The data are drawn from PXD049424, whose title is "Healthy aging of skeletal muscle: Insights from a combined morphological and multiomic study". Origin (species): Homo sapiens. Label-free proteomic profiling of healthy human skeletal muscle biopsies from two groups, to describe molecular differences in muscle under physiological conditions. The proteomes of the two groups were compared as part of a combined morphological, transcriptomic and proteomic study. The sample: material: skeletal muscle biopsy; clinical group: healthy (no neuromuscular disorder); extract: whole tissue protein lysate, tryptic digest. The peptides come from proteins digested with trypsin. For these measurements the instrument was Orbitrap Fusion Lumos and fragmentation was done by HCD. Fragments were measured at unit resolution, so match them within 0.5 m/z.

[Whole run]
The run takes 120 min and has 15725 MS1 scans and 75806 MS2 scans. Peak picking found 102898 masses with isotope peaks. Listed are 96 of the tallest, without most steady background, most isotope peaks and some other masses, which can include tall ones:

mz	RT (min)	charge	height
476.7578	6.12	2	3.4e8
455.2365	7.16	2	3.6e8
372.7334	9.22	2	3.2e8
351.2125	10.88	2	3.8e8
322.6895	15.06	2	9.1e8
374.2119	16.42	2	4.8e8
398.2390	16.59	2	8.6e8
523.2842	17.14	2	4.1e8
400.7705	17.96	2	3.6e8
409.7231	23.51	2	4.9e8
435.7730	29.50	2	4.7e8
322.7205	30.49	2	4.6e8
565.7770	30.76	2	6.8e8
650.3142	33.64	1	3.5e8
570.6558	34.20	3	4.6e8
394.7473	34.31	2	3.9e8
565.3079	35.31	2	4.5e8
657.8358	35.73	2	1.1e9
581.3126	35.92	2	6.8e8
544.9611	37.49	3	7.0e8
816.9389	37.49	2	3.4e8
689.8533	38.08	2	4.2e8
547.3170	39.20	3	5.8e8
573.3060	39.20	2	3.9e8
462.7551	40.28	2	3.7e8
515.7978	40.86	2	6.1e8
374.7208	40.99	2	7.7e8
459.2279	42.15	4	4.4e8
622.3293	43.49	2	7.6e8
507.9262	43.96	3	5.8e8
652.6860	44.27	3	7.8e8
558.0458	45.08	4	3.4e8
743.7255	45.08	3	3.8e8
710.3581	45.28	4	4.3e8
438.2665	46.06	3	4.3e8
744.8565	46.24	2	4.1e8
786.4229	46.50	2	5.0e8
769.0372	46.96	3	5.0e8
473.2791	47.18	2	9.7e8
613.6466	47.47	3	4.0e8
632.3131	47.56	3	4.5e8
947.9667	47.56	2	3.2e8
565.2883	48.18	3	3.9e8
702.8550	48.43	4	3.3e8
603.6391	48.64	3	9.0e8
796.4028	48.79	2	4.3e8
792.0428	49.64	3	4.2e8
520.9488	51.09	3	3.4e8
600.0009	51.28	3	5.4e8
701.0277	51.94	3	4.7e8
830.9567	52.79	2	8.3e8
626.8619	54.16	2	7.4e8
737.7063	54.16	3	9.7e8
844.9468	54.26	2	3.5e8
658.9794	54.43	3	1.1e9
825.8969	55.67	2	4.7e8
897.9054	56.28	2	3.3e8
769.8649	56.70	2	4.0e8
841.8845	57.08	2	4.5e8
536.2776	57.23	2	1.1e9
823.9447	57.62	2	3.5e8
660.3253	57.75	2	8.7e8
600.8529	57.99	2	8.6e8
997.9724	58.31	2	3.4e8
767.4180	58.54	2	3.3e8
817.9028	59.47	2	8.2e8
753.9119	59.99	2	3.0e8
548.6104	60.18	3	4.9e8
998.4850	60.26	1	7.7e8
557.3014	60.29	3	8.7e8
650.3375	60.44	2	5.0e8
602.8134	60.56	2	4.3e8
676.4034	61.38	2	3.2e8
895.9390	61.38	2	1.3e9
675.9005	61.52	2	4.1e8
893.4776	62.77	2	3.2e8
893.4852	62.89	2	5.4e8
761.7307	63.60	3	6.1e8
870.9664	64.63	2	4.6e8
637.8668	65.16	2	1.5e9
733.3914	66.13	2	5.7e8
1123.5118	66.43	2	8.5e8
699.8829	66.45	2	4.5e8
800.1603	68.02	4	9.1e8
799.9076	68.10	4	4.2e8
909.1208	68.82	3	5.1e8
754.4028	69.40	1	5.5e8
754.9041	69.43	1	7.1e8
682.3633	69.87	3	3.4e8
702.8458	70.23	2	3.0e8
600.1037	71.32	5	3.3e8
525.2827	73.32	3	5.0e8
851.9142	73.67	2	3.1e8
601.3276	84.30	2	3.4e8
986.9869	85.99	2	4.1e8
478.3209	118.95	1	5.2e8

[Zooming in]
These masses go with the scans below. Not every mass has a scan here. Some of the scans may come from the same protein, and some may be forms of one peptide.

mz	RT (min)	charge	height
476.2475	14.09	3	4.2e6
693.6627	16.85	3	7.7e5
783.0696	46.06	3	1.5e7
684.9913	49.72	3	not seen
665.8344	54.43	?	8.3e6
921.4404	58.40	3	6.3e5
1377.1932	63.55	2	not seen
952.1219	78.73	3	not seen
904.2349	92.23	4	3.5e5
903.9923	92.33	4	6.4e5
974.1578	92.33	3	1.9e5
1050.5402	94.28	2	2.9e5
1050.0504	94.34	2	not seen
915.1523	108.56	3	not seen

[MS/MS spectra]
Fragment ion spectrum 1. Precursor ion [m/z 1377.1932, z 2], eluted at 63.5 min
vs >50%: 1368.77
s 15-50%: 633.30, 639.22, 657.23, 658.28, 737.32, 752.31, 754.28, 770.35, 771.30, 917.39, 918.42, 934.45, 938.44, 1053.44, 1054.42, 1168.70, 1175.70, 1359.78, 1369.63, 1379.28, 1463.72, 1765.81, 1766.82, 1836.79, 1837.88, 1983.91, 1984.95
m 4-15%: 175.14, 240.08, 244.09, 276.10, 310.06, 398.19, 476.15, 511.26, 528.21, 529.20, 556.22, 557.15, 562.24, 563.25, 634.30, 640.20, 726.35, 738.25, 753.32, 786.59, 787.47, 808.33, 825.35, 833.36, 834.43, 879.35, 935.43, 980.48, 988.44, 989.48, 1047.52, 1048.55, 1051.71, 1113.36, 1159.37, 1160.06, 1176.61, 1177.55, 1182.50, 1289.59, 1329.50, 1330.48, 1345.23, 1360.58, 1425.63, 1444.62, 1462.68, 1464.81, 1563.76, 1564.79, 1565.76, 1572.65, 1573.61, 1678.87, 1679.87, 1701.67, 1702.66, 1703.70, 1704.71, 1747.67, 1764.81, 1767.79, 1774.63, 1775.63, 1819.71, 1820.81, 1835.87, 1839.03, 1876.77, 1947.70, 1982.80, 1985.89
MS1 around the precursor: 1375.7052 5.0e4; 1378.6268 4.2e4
Identified fragments: y1+ 175.14 | y2+ 276.10 | a5+ 528.21 | b5+ 556.22 | y5+ 563.25 | b6-H2O+ 639.22 | b6+ 657.23 | b7-H2O+ 752.31 | b7-H2O+ M+1 753.32 | b7+ 770.35 | b8+ 917.39 | y9-NH3+ 918.42 | y9+ 935.43 | b9+ 988.44 | b9+ M+1 989.48 | a10+ 1047.52 | y10+ 1048.55 | y12+ 1289.59 | y14+ 1463.72 | y14+ M+1 1464.81 | y16+ 1678.87 | y16+ M+1 1679.87 | y17+ 1765.81 | y17+ M+1 1766.82 | y18-NH3+ 1819.71 | y18-NH3+ M+1 1820.81 | y18+ 1836.79 | y18+ M+1 1837.88 | y19+ 1983.91 | y19+ M+1 1984.95
ID: FAAEHTIFASNTSSLQITSIAN[+0.9840]ATTR [low]; alternatively FAAEHTIFASNTSSLQ[+0.9840]ITSIANATTR [very low]

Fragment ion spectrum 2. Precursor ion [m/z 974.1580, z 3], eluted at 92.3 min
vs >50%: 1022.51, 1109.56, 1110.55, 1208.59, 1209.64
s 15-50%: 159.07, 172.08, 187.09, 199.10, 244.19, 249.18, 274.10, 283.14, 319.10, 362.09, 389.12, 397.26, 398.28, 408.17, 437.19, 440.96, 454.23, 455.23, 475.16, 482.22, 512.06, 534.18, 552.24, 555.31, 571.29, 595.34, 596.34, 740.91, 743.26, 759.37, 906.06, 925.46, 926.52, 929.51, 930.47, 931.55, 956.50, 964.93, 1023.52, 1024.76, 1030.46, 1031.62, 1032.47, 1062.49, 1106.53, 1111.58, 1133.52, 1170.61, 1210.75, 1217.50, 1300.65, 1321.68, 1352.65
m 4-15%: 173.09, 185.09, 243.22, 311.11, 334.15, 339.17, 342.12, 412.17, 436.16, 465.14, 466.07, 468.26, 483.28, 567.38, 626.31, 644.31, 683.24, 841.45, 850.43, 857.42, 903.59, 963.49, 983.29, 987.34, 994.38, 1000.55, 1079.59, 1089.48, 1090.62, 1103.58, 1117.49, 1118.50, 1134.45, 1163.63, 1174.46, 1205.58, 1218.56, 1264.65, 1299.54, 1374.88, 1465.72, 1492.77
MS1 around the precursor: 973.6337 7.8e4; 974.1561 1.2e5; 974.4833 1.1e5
Identified fragments: b2+ 172.08 | b3+ 319.10 | y3+ 397.26 | a4+ 454.23 | b4-NH3+ 465.14 | y4+ 468.26 | b4+ 482.22 | y10++ 555.31 | b5+ 595.34 | y5+ 596.34 | b7+ 857.42 | b16++ 906.06 | y8+ 925.46 | b8+ 956.50 | y9+ 1022.51 | y9+ M+1 1023.52 | y20++ 1089.48 | y10+ 1109.56 | y10+ M+1 1110.55 | y11+ 1208.59 | y11+ M+1 1209.64 | y12+ 1321.68 | y24++ 1374.88 | y14+ 1492.77
ID: GNFYIFDVLDQDGNIVSPSEIQAHLK picked at isotope +1 [moderate]; alternatively GNFYIFDVLDQ[+0.9840]DGNIVSPSEIQAHLK [very low]

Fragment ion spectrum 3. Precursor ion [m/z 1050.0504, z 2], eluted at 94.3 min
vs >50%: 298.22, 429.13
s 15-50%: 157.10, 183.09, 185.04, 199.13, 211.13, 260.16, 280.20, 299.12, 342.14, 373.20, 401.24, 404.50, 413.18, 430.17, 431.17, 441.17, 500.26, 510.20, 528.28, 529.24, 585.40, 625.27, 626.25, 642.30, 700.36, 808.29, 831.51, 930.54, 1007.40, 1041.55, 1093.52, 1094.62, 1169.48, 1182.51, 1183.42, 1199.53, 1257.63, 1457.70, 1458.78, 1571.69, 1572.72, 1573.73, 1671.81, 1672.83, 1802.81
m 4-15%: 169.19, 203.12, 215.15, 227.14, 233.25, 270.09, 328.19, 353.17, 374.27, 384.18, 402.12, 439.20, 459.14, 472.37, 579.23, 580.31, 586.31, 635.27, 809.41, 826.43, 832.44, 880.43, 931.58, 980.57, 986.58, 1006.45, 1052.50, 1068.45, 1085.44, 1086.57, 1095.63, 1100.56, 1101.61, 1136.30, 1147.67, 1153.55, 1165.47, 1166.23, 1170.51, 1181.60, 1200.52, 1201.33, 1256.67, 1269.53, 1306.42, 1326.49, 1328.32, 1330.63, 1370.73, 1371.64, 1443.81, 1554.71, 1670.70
Identified fragments: a2+ 157.10 | b2+ 185.04 | y2+ 260.16 | a3+ 270.09 | b3-H2O+ 280.20 | b3+ 298.22 | y3+ 373.20 | a4+ 401.24 | b4+ 429.13 | b4+ M+1 430.17 | y4+ 472.37 | a5+ 500.26 | b5-H2O+ 510.20 | b5+ 528.28 | y5+ 585.40 | y5+ M+1 586.31 | b6-NH3+ 625.27 | b6+ 642.30 | y6+ 700.36 | b8-NH3+ 826.43 | y7+ 831.51 | y8+ 930.54 | b9+ 1006.45 | y9+ 1093.52 | b10+ 1169.48 | b10+ M+1 1170.51 | y10+ 1256.67 | y11+ 1370.73 | a12+ 1371.64 | y12+ 1457.70 | y13-NH3+ 1554.71 | y13+ 1571.69 | y14+ 1670.70
ID: SPLMVNSNYYVMDLVLIK [very high]

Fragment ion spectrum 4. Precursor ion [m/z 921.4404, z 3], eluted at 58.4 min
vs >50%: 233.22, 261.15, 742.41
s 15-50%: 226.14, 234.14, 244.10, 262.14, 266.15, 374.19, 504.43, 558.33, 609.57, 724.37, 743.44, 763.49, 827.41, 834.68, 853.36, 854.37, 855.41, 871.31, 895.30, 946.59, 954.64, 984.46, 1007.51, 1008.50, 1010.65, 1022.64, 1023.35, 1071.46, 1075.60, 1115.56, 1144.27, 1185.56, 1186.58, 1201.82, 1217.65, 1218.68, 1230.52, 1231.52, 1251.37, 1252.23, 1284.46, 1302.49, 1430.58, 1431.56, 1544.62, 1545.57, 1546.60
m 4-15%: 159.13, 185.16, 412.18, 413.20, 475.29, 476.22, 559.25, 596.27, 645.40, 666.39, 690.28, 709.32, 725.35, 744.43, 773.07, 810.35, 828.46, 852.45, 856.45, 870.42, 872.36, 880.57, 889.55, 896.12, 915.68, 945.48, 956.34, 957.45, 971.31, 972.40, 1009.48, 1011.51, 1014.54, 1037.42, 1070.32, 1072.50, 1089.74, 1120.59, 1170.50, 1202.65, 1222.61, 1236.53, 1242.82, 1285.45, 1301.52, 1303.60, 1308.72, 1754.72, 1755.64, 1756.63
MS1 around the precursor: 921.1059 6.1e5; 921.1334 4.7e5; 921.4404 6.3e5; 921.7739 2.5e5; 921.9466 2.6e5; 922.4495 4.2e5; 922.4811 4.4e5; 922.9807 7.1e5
Identified fragments: Imm-W 159.13 | a2+ 233.22 | y2-NH3+ or b2-NH3+ 244.10 | y2+ or b2+ 261.15 | y3+ 374.19 | b4+ 475.29 | y9++ 504.43 | y5+ 558.33 | y5+ M+1 559.25 | y11++ 609.57 | y6+ 645.40 | y12++ 666.39 | y7-H2O+ 724.37 | y7+ 742.41 | y7+ M+1 743.44 | b13++ 773.07 | a7+ 827.41 | y22+++ or b22+++ 834.68 | y8-H2O+ 852.45 | y8+ 870.42 | y16++ 889.55 | b16++ 946.59 | b8+ 984.46 | y9+ 1007.51 | y9+ M+1 1008.50 | b17++ 1010.65 | y18++ 1022.64 | b9+ or y19++ 1115.56 | y10+ 1120.59 | y20++ 1144.27 | b21-H2O++ 1185.56 | y21++ 1201.82 | y11+ 1217.65 | y11+ M+1 1218.68 | b10+ 1230.52 | b22++ or y22++ 1251.37 | b11+ 1301.52 | b12+ 1430.58 | b13+ 1544.62 | b13+ M+1 1545.57 | b15+ 1754.72 | b15+ M+1 1755.64
ID: FIVDGWHEMDAENPLHQPSPSLNK picked at isotope +1 [high]

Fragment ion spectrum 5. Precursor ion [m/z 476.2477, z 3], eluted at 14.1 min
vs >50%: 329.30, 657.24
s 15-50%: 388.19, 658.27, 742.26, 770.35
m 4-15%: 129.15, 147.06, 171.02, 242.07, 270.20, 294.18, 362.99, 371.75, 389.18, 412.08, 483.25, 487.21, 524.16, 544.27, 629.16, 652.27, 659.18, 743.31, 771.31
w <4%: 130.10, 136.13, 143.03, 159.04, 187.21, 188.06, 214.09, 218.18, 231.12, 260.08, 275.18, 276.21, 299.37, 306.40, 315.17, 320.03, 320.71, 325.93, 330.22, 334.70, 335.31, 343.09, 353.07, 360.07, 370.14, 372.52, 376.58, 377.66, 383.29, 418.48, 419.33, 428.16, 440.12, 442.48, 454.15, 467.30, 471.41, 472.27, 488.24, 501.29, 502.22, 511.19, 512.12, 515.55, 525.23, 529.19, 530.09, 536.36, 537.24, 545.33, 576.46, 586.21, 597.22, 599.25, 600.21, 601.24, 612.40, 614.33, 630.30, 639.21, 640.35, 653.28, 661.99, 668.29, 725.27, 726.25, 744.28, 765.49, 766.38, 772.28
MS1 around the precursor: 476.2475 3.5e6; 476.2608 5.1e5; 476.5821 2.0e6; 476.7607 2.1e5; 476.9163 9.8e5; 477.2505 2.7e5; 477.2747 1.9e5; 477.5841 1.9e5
Identified fragments: y1-H2O+ 129.15 | y1+ 147.06 | y5++ or b5++ 329.30 | b4+ 501.29 | y5+ or b5+ 657.24 | y6+ or b6+ 770.35
ID: ELEERIMELHK [low]

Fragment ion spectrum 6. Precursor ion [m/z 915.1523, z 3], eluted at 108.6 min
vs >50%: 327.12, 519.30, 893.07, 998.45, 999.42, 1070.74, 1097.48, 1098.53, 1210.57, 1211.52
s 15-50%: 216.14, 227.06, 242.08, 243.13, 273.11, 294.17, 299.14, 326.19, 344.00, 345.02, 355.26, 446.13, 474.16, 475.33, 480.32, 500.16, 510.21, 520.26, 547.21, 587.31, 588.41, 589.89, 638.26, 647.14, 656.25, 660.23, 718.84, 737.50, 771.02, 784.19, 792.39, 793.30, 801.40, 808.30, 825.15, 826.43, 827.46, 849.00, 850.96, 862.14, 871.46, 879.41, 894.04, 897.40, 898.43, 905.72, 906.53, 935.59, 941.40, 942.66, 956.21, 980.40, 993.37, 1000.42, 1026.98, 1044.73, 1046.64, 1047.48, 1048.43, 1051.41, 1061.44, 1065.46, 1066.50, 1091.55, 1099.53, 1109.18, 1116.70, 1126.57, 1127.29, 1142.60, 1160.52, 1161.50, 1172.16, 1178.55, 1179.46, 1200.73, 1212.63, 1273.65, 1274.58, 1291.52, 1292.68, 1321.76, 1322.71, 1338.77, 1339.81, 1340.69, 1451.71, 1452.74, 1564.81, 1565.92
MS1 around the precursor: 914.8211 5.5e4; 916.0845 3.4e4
Identified fragments: b2+ 216.14 | b3+ 273.11 | y2+ 294.17 | b4-NH3+ 327.12 | b5-NH3+ 474.16 | y4+ 519.30 | y4+ M+1 520.26 | y5+ 656.25 | b8+ 792.39 | b8+ M+1 793.30 | y7+ 826.43 | y7+ M+1 827.46 | b9+ 879.41 | b18-H2O++ 893.07 | y8+ 941.40 | a10+ or y9-H2O+ 980.40 | y9+ 998.45 | y9+ M+1 999.42 | y19++ 1026.98 | b21++ 1044.73 | b11-H2O+ 1047.48 | b11-NH3+ 1048.43 | b11+ 1065.46 | b11+ M+1 1066.50 | y20++ 1070.74 | y10+ 1097.48 | y10+ M+1 1098.53 | y21++ 1127.29 | b12-H2O+ 1160.52 | b12+ 1178.55 | b12+ M+1 1179.46 | y22++ 1200.73 | y11+ 1210.57 | b13-H2O+ 1273.65 | b13-H2O+ M+1 1274.58 | y12+ 1339.81 | y12+ M+1 1340.69
ID: QSGAFLSTSEGLILQ[+0.9840]LVGDAVHPQFK [low]; alternatively QSGAFLSTSEGLILQLVGDAVHPQFK picked at isotope +1 [very low]

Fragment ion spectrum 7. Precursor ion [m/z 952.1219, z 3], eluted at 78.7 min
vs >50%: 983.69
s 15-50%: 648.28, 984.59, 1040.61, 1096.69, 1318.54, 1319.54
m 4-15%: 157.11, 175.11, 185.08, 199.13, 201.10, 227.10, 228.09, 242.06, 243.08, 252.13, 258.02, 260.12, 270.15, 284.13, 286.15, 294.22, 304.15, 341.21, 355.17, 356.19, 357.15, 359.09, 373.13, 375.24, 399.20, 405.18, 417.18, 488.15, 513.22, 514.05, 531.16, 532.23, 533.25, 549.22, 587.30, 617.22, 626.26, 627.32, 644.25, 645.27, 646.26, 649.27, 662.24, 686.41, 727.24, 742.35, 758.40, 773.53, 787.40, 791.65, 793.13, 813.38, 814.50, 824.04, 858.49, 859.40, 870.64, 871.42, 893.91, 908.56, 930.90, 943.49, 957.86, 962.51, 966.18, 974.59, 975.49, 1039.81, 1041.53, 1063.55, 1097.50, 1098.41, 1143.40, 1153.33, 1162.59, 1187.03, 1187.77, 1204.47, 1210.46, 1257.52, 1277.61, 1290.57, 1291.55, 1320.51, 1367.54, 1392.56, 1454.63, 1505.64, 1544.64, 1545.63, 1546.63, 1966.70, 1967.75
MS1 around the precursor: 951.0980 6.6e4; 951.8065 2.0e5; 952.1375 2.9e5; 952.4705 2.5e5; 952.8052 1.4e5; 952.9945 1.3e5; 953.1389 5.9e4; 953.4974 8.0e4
Identified fragments: b2-H2O+ 157.11 | b2+ 175.11 | b3-H2O+ 286.15 | y2+ 294.22 | b3+ 304.15 | y3-NH3+ 405.18 | b4-H2O+ 417.18 | b5-H2O+ 531.16 | b5-NH3+ 532.23 | b5+ 549.22 | b6-NH3+ 645.27 | y5+ 648.28 | y5+ M+1 649.27 | b6+ 662.24 | b7-NH3+ 758.40 | y13++ 813.38 | y7+ 858.49 | y7+ M+1 859.40 | y16++ 983.69 | y17++ 1040.61 | b10-H2O+ or y18++ 1096.69 | y10+ 1290.57 | y10+ M+1 1291.55
ID: SSEMNILIPQ[+0.9840]DGDYREFPIPEQFK [low]; alternatively SSEMNILIPQDGDYREFPIPEQFK picked at isotope +1 [very low]; alternatively SSEMNILIPQDGDYREFPIPEQ[+0.9840]FK [very low]

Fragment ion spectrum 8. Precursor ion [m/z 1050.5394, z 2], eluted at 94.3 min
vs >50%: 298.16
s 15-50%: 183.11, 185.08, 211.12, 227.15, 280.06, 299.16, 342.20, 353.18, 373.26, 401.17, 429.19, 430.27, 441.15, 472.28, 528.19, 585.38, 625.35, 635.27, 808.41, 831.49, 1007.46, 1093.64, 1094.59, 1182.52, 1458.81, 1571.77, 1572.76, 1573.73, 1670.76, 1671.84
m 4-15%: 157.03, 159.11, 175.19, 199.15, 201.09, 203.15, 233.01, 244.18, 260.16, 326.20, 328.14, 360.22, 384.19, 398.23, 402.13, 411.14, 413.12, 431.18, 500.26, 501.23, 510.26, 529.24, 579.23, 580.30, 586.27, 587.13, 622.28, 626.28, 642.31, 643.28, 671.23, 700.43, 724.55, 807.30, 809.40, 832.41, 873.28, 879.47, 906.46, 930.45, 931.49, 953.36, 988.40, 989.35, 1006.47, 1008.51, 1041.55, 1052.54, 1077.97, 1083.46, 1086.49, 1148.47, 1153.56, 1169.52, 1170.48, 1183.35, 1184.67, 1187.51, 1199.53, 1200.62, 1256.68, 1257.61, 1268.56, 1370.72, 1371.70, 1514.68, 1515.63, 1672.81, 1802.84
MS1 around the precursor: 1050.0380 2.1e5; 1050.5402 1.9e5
Compared with scan 3, the neutral mass is about 0.98 Da heavier. Recurring here: scan 3's y3+, y4+, y5+, y6+, y7+, y8+, y9+ and y10+.
Identified fragments: a2+ 157.03 | b2+ 185.08 | y2+ 260.16 | b3-H2O+ 280.06 | b3+ 298.16 | y3+ 373.26 | a4+ 401.17 | b4-H2O+ 411.14 | b4+ 429.19 | b4+ M+1 430.27 | y4+ 472.28 | a5+ 500.26 | b5-H2O+ 510.26 | b5+ 528.19 | b5+ M+1 529.24 | y5+ 585.38 | y5+ M+1 586.27 | b6-NH3+ 625.35 | b6+ 642.31 | y6+ 700.43 | y7+ 831.49 | y7+ M+1 832.41 | y8+ 930.45 | b9+ 1007.46 | b9+ M+1 1008.51 | p-H2O++ 1041.55 | y9+ 1093.64 | b10-NH3+ 1153.56 | b10+ 1170.48 | y10+ 1256.68 | y11+ 1371.70 | y12+ 1458.81 | y13+ 1572.76 | y13+ M+1 1573.73 | y14+ 1671.84 | y14+ M+1 1672.81 | y15+ 1802.84
ID: SPLMVNSN[+0.9840]YYVMDLVLIK [low]; alternatively SPLMVN[+0.9840]SNYYVMDLVLIK [very low]

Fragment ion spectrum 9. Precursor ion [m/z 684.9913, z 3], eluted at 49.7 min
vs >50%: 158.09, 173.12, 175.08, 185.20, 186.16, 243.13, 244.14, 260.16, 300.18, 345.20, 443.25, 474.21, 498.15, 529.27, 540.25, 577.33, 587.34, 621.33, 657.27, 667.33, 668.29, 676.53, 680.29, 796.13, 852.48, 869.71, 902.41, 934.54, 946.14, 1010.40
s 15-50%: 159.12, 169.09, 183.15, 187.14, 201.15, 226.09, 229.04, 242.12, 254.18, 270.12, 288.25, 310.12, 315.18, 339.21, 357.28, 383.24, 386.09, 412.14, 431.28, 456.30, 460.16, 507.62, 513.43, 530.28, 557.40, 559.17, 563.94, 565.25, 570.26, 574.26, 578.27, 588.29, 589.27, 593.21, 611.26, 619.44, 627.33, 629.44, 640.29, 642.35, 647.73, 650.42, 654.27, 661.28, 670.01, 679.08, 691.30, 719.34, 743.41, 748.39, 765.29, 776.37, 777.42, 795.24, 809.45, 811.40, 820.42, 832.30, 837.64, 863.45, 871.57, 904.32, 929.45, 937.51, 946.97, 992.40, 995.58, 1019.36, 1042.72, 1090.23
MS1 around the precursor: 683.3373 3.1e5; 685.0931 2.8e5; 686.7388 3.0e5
Identified fragments: none
ID: none found

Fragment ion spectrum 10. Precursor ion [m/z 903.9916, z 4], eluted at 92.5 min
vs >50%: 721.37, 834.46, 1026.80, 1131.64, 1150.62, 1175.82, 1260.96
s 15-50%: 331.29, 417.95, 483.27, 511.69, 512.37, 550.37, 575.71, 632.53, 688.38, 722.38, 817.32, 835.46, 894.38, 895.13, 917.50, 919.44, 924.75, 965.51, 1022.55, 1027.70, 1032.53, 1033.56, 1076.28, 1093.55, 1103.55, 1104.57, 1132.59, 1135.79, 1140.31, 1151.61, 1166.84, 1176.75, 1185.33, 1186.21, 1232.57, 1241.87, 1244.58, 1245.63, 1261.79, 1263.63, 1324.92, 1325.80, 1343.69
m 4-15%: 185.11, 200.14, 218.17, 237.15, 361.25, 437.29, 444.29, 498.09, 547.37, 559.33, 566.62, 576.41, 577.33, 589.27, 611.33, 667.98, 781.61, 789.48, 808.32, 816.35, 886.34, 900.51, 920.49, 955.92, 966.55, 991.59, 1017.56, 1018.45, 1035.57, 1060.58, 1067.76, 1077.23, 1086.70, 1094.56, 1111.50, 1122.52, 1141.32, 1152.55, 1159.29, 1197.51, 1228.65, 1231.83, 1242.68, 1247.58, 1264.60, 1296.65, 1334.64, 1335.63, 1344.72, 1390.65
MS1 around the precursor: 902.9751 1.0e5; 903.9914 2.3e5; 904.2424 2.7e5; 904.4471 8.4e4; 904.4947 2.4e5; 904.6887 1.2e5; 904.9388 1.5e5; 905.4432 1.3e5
Identified fragments: y2-H2O+ 200.14 | y2+ 218.17 | b2+ 237.15 | y3+ 331.29 | b8++ 361.25 | b9++ 417.95 | b4+ 437.29 | y4+ 444.29 | b10++ 483.27 | b12++ 547.37 | b5+ 550.37 | y5+ 559.33 | b14++ 632.53 | b15++ 667.98 | y6+ 688.38 | b8+ 721.37 | b8+ M+1 722.38 | b17++ 781.61 | y7+ 789.48 | b9+ 834.46 | b9+ M+1 835.46 | y8-NH3+ 900.51 | y8+ 917.50 | b10+ 965.51 | b10+ M+1 966.55 | b11+ 1022.55 | y20++ 1026.80 | y9+ 1032.53 | y9+ M+1 1033.56 | b23++ 1035.57 | y21++ 1076.28 | b12+ 1093.55 | b12+ M+1 1094.56 | y10+ 1131.64 | b25++ 1135.79 | y22++ 1140.31 | b13+ 1150.62 | b13+ M+1 1151.61 | y23++ 1175.82 | b26++ 1185.33 | b27++ 1241.87 | y11+ 1244.58 | y25++ 1260.96 | b14+ 1263.63 | b14+ M+1 1264.60 | y26++ 1296.65 | y27++ 1324.92 | b15+ 1334.64 | b15+ M+1 1335.63 | y12+ 1343.69 | y12+ M+1 1344.72
ID: HVTVIGGGLMGAGIAQVAAATGHTVVLVDQTEDILAK [very high]

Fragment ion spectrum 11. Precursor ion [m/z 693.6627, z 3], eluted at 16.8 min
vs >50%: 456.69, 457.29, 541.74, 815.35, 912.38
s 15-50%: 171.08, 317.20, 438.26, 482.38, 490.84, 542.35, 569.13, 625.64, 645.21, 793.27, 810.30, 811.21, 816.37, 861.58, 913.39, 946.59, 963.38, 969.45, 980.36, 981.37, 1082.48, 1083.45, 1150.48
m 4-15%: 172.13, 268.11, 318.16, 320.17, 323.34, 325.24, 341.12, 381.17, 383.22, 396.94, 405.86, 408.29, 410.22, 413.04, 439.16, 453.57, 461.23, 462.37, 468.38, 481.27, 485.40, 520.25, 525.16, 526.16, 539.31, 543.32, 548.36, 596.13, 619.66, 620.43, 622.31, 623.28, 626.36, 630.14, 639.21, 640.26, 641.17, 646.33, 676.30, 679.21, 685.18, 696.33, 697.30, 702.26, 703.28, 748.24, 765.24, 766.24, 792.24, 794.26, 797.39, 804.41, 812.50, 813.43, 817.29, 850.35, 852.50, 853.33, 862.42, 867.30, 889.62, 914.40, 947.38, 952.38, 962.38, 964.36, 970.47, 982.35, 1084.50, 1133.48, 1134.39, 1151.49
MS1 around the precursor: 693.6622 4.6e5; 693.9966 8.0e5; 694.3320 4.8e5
Identified fragments: none
ID: no peptide assigned

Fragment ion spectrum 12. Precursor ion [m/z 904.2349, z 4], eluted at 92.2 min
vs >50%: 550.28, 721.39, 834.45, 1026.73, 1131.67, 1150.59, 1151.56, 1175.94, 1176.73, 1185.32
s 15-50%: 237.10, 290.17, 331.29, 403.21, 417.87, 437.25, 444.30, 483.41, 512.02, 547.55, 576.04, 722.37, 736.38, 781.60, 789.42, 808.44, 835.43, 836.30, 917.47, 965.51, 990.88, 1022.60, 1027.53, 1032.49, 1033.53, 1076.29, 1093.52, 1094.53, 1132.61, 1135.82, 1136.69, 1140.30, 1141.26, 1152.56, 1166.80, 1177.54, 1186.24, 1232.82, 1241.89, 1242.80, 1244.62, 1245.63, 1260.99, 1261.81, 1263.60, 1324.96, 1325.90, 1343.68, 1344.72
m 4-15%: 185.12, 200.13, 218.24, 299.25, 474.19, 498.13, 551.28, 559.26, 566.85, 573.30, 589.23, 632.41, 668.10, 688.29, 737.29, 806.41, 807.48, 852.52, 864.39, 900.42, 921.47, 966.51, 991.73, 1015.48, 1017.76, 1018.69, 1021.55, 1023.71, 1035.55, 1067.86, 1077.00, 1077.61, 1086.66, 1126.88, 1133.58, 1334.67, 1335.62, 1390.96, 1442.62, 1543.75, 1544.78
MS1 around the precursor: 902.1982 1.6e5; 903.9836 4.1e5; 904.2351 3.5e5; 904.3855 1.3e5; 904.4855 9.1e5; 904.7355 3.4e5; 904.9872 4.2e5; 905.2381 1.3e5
Identified fragments: y2-H2O+ 200.13 | y2+ 218.24 | b2+ 237.10 | y3+ 331.29 | b9++ 417.87 | b4+ 437.25 | y4+ 444.30 | b10++ 483.41 | b11++ 512.02 | b12++ 547.55 | b5+ 550.28 | b5+ M+1 551.28 | y5+ 559.26 | b13++ 576.04 | b14++ 632.41 | b15++ 668.10 | y6+ 688.29 | b8+ 721.39 | b8+ M+1 722.37 | b17++ 781.60 | y7+ 789.42 | a9+ 806.41 | b9+ 834.45 | b9+ M+1 835.43 | b19++ 852.52 | y8-NH3+ 900.42 | y8+ 917.47 | b10+ 965.51 | b10+ M+1 966.51 | y9-NH3+ 1015.48 | b11+ 1022.60 | b11+ M+1 1023.71 | y20++ 1026.73 | y9+ 1032.49 | y9+ M+1 1033.53 | b23++ 1035.55 | y21++ 1076.29 | b24-H2O++ 1077.00 | b12+ 1093.52 | b12+ M+1 1094.53 | y10+ 1131.67 | y10+ M+1 1132.61 | b25++ 1135.82 | y22++ 1140.30 | b13+ 1150.59 | b13+ M+1 1151.56 | y23++ 1175.94 | b26++ 1185.32 | b27++ 1241.89 | y11+ 1244.62 | y25++ 1260.99 | b14+ 1263.60 | y27++ 1324.96 | b15+ 1334.67 | b15+ M+1 1335.62 | y12+ 1343.68 | y12+ M+1 1344.72 | y14+ 1543.75
ID: HVTVIGGGLMGAGIAQVAAATGHTVVLVDQTEDILAK picked at isotope +1 [low]; alternatively HVTVIGGGLMGAGIAQ[+0.9840]VAAATGHTVVLVDQTEDILAK [very low]

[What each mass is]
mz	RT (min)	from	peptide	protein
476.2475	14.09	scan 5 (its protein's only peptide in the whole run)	ELEERIMELHK (only a guess)	EPB41L1, if the peptide is right (rests on one peptide)
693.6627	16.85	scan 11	unlabelled	-
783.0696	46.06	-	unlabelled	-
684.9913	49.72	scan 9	unlabelled	-
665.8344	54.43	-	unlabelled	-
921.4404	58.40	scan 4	FIVDGWHEMDAENPLHQPSPSLNK picked at isotope +1	HADH
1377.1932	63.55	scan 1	FAAEHTIFASNTSSLQITSIAN[+0.9840]ATTR (site uncertain)	HADH
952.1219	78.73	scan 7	SSEMNILIPQ[+0.9840]DGDYREFPIPEQFK (modification uncertain)	CAP2
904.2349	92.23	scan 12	HVTVIGGGLMGAGIAQVAAATGHTVVLVDQTEDILAK picked at isotope +1 (uncertain)	HADH, if the peptide is right
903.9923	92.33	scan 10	HVTVIGGGLMGAGIAQVAAATGHTVVLVDQTEDILAK	HADH
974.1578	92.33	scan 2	GNFYIFDVLDQDGNIVSPSEIQAHLK picked at isotope +1 (modification uncertain)	CPT2
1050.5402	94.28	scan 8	SPLMVNSN[+0.9840]YYVMDLVLIK (uncertain)	CPT1B, if the peptide is right
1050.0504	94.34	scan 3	SPLMVNSNYYVMDLVLIK	CPT1B
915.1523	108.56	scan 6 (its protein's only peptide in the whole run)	QSGAFLSTSEGLILQ[+0.9840]LVGDAVHPQFK (only a guess)	ISOC2, if the peptide is right (rests on one peptide)

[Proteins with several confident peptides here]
- Scans 1, 4 and 10: 3 peptides of Hydroxyacyl-coenzyme A dehydrogenase, mitochondrial (HADH, Q16836). These scans cover residues 29-65, 137-162 and 272-295 of its 314 residues. Scan 12 may belong here too.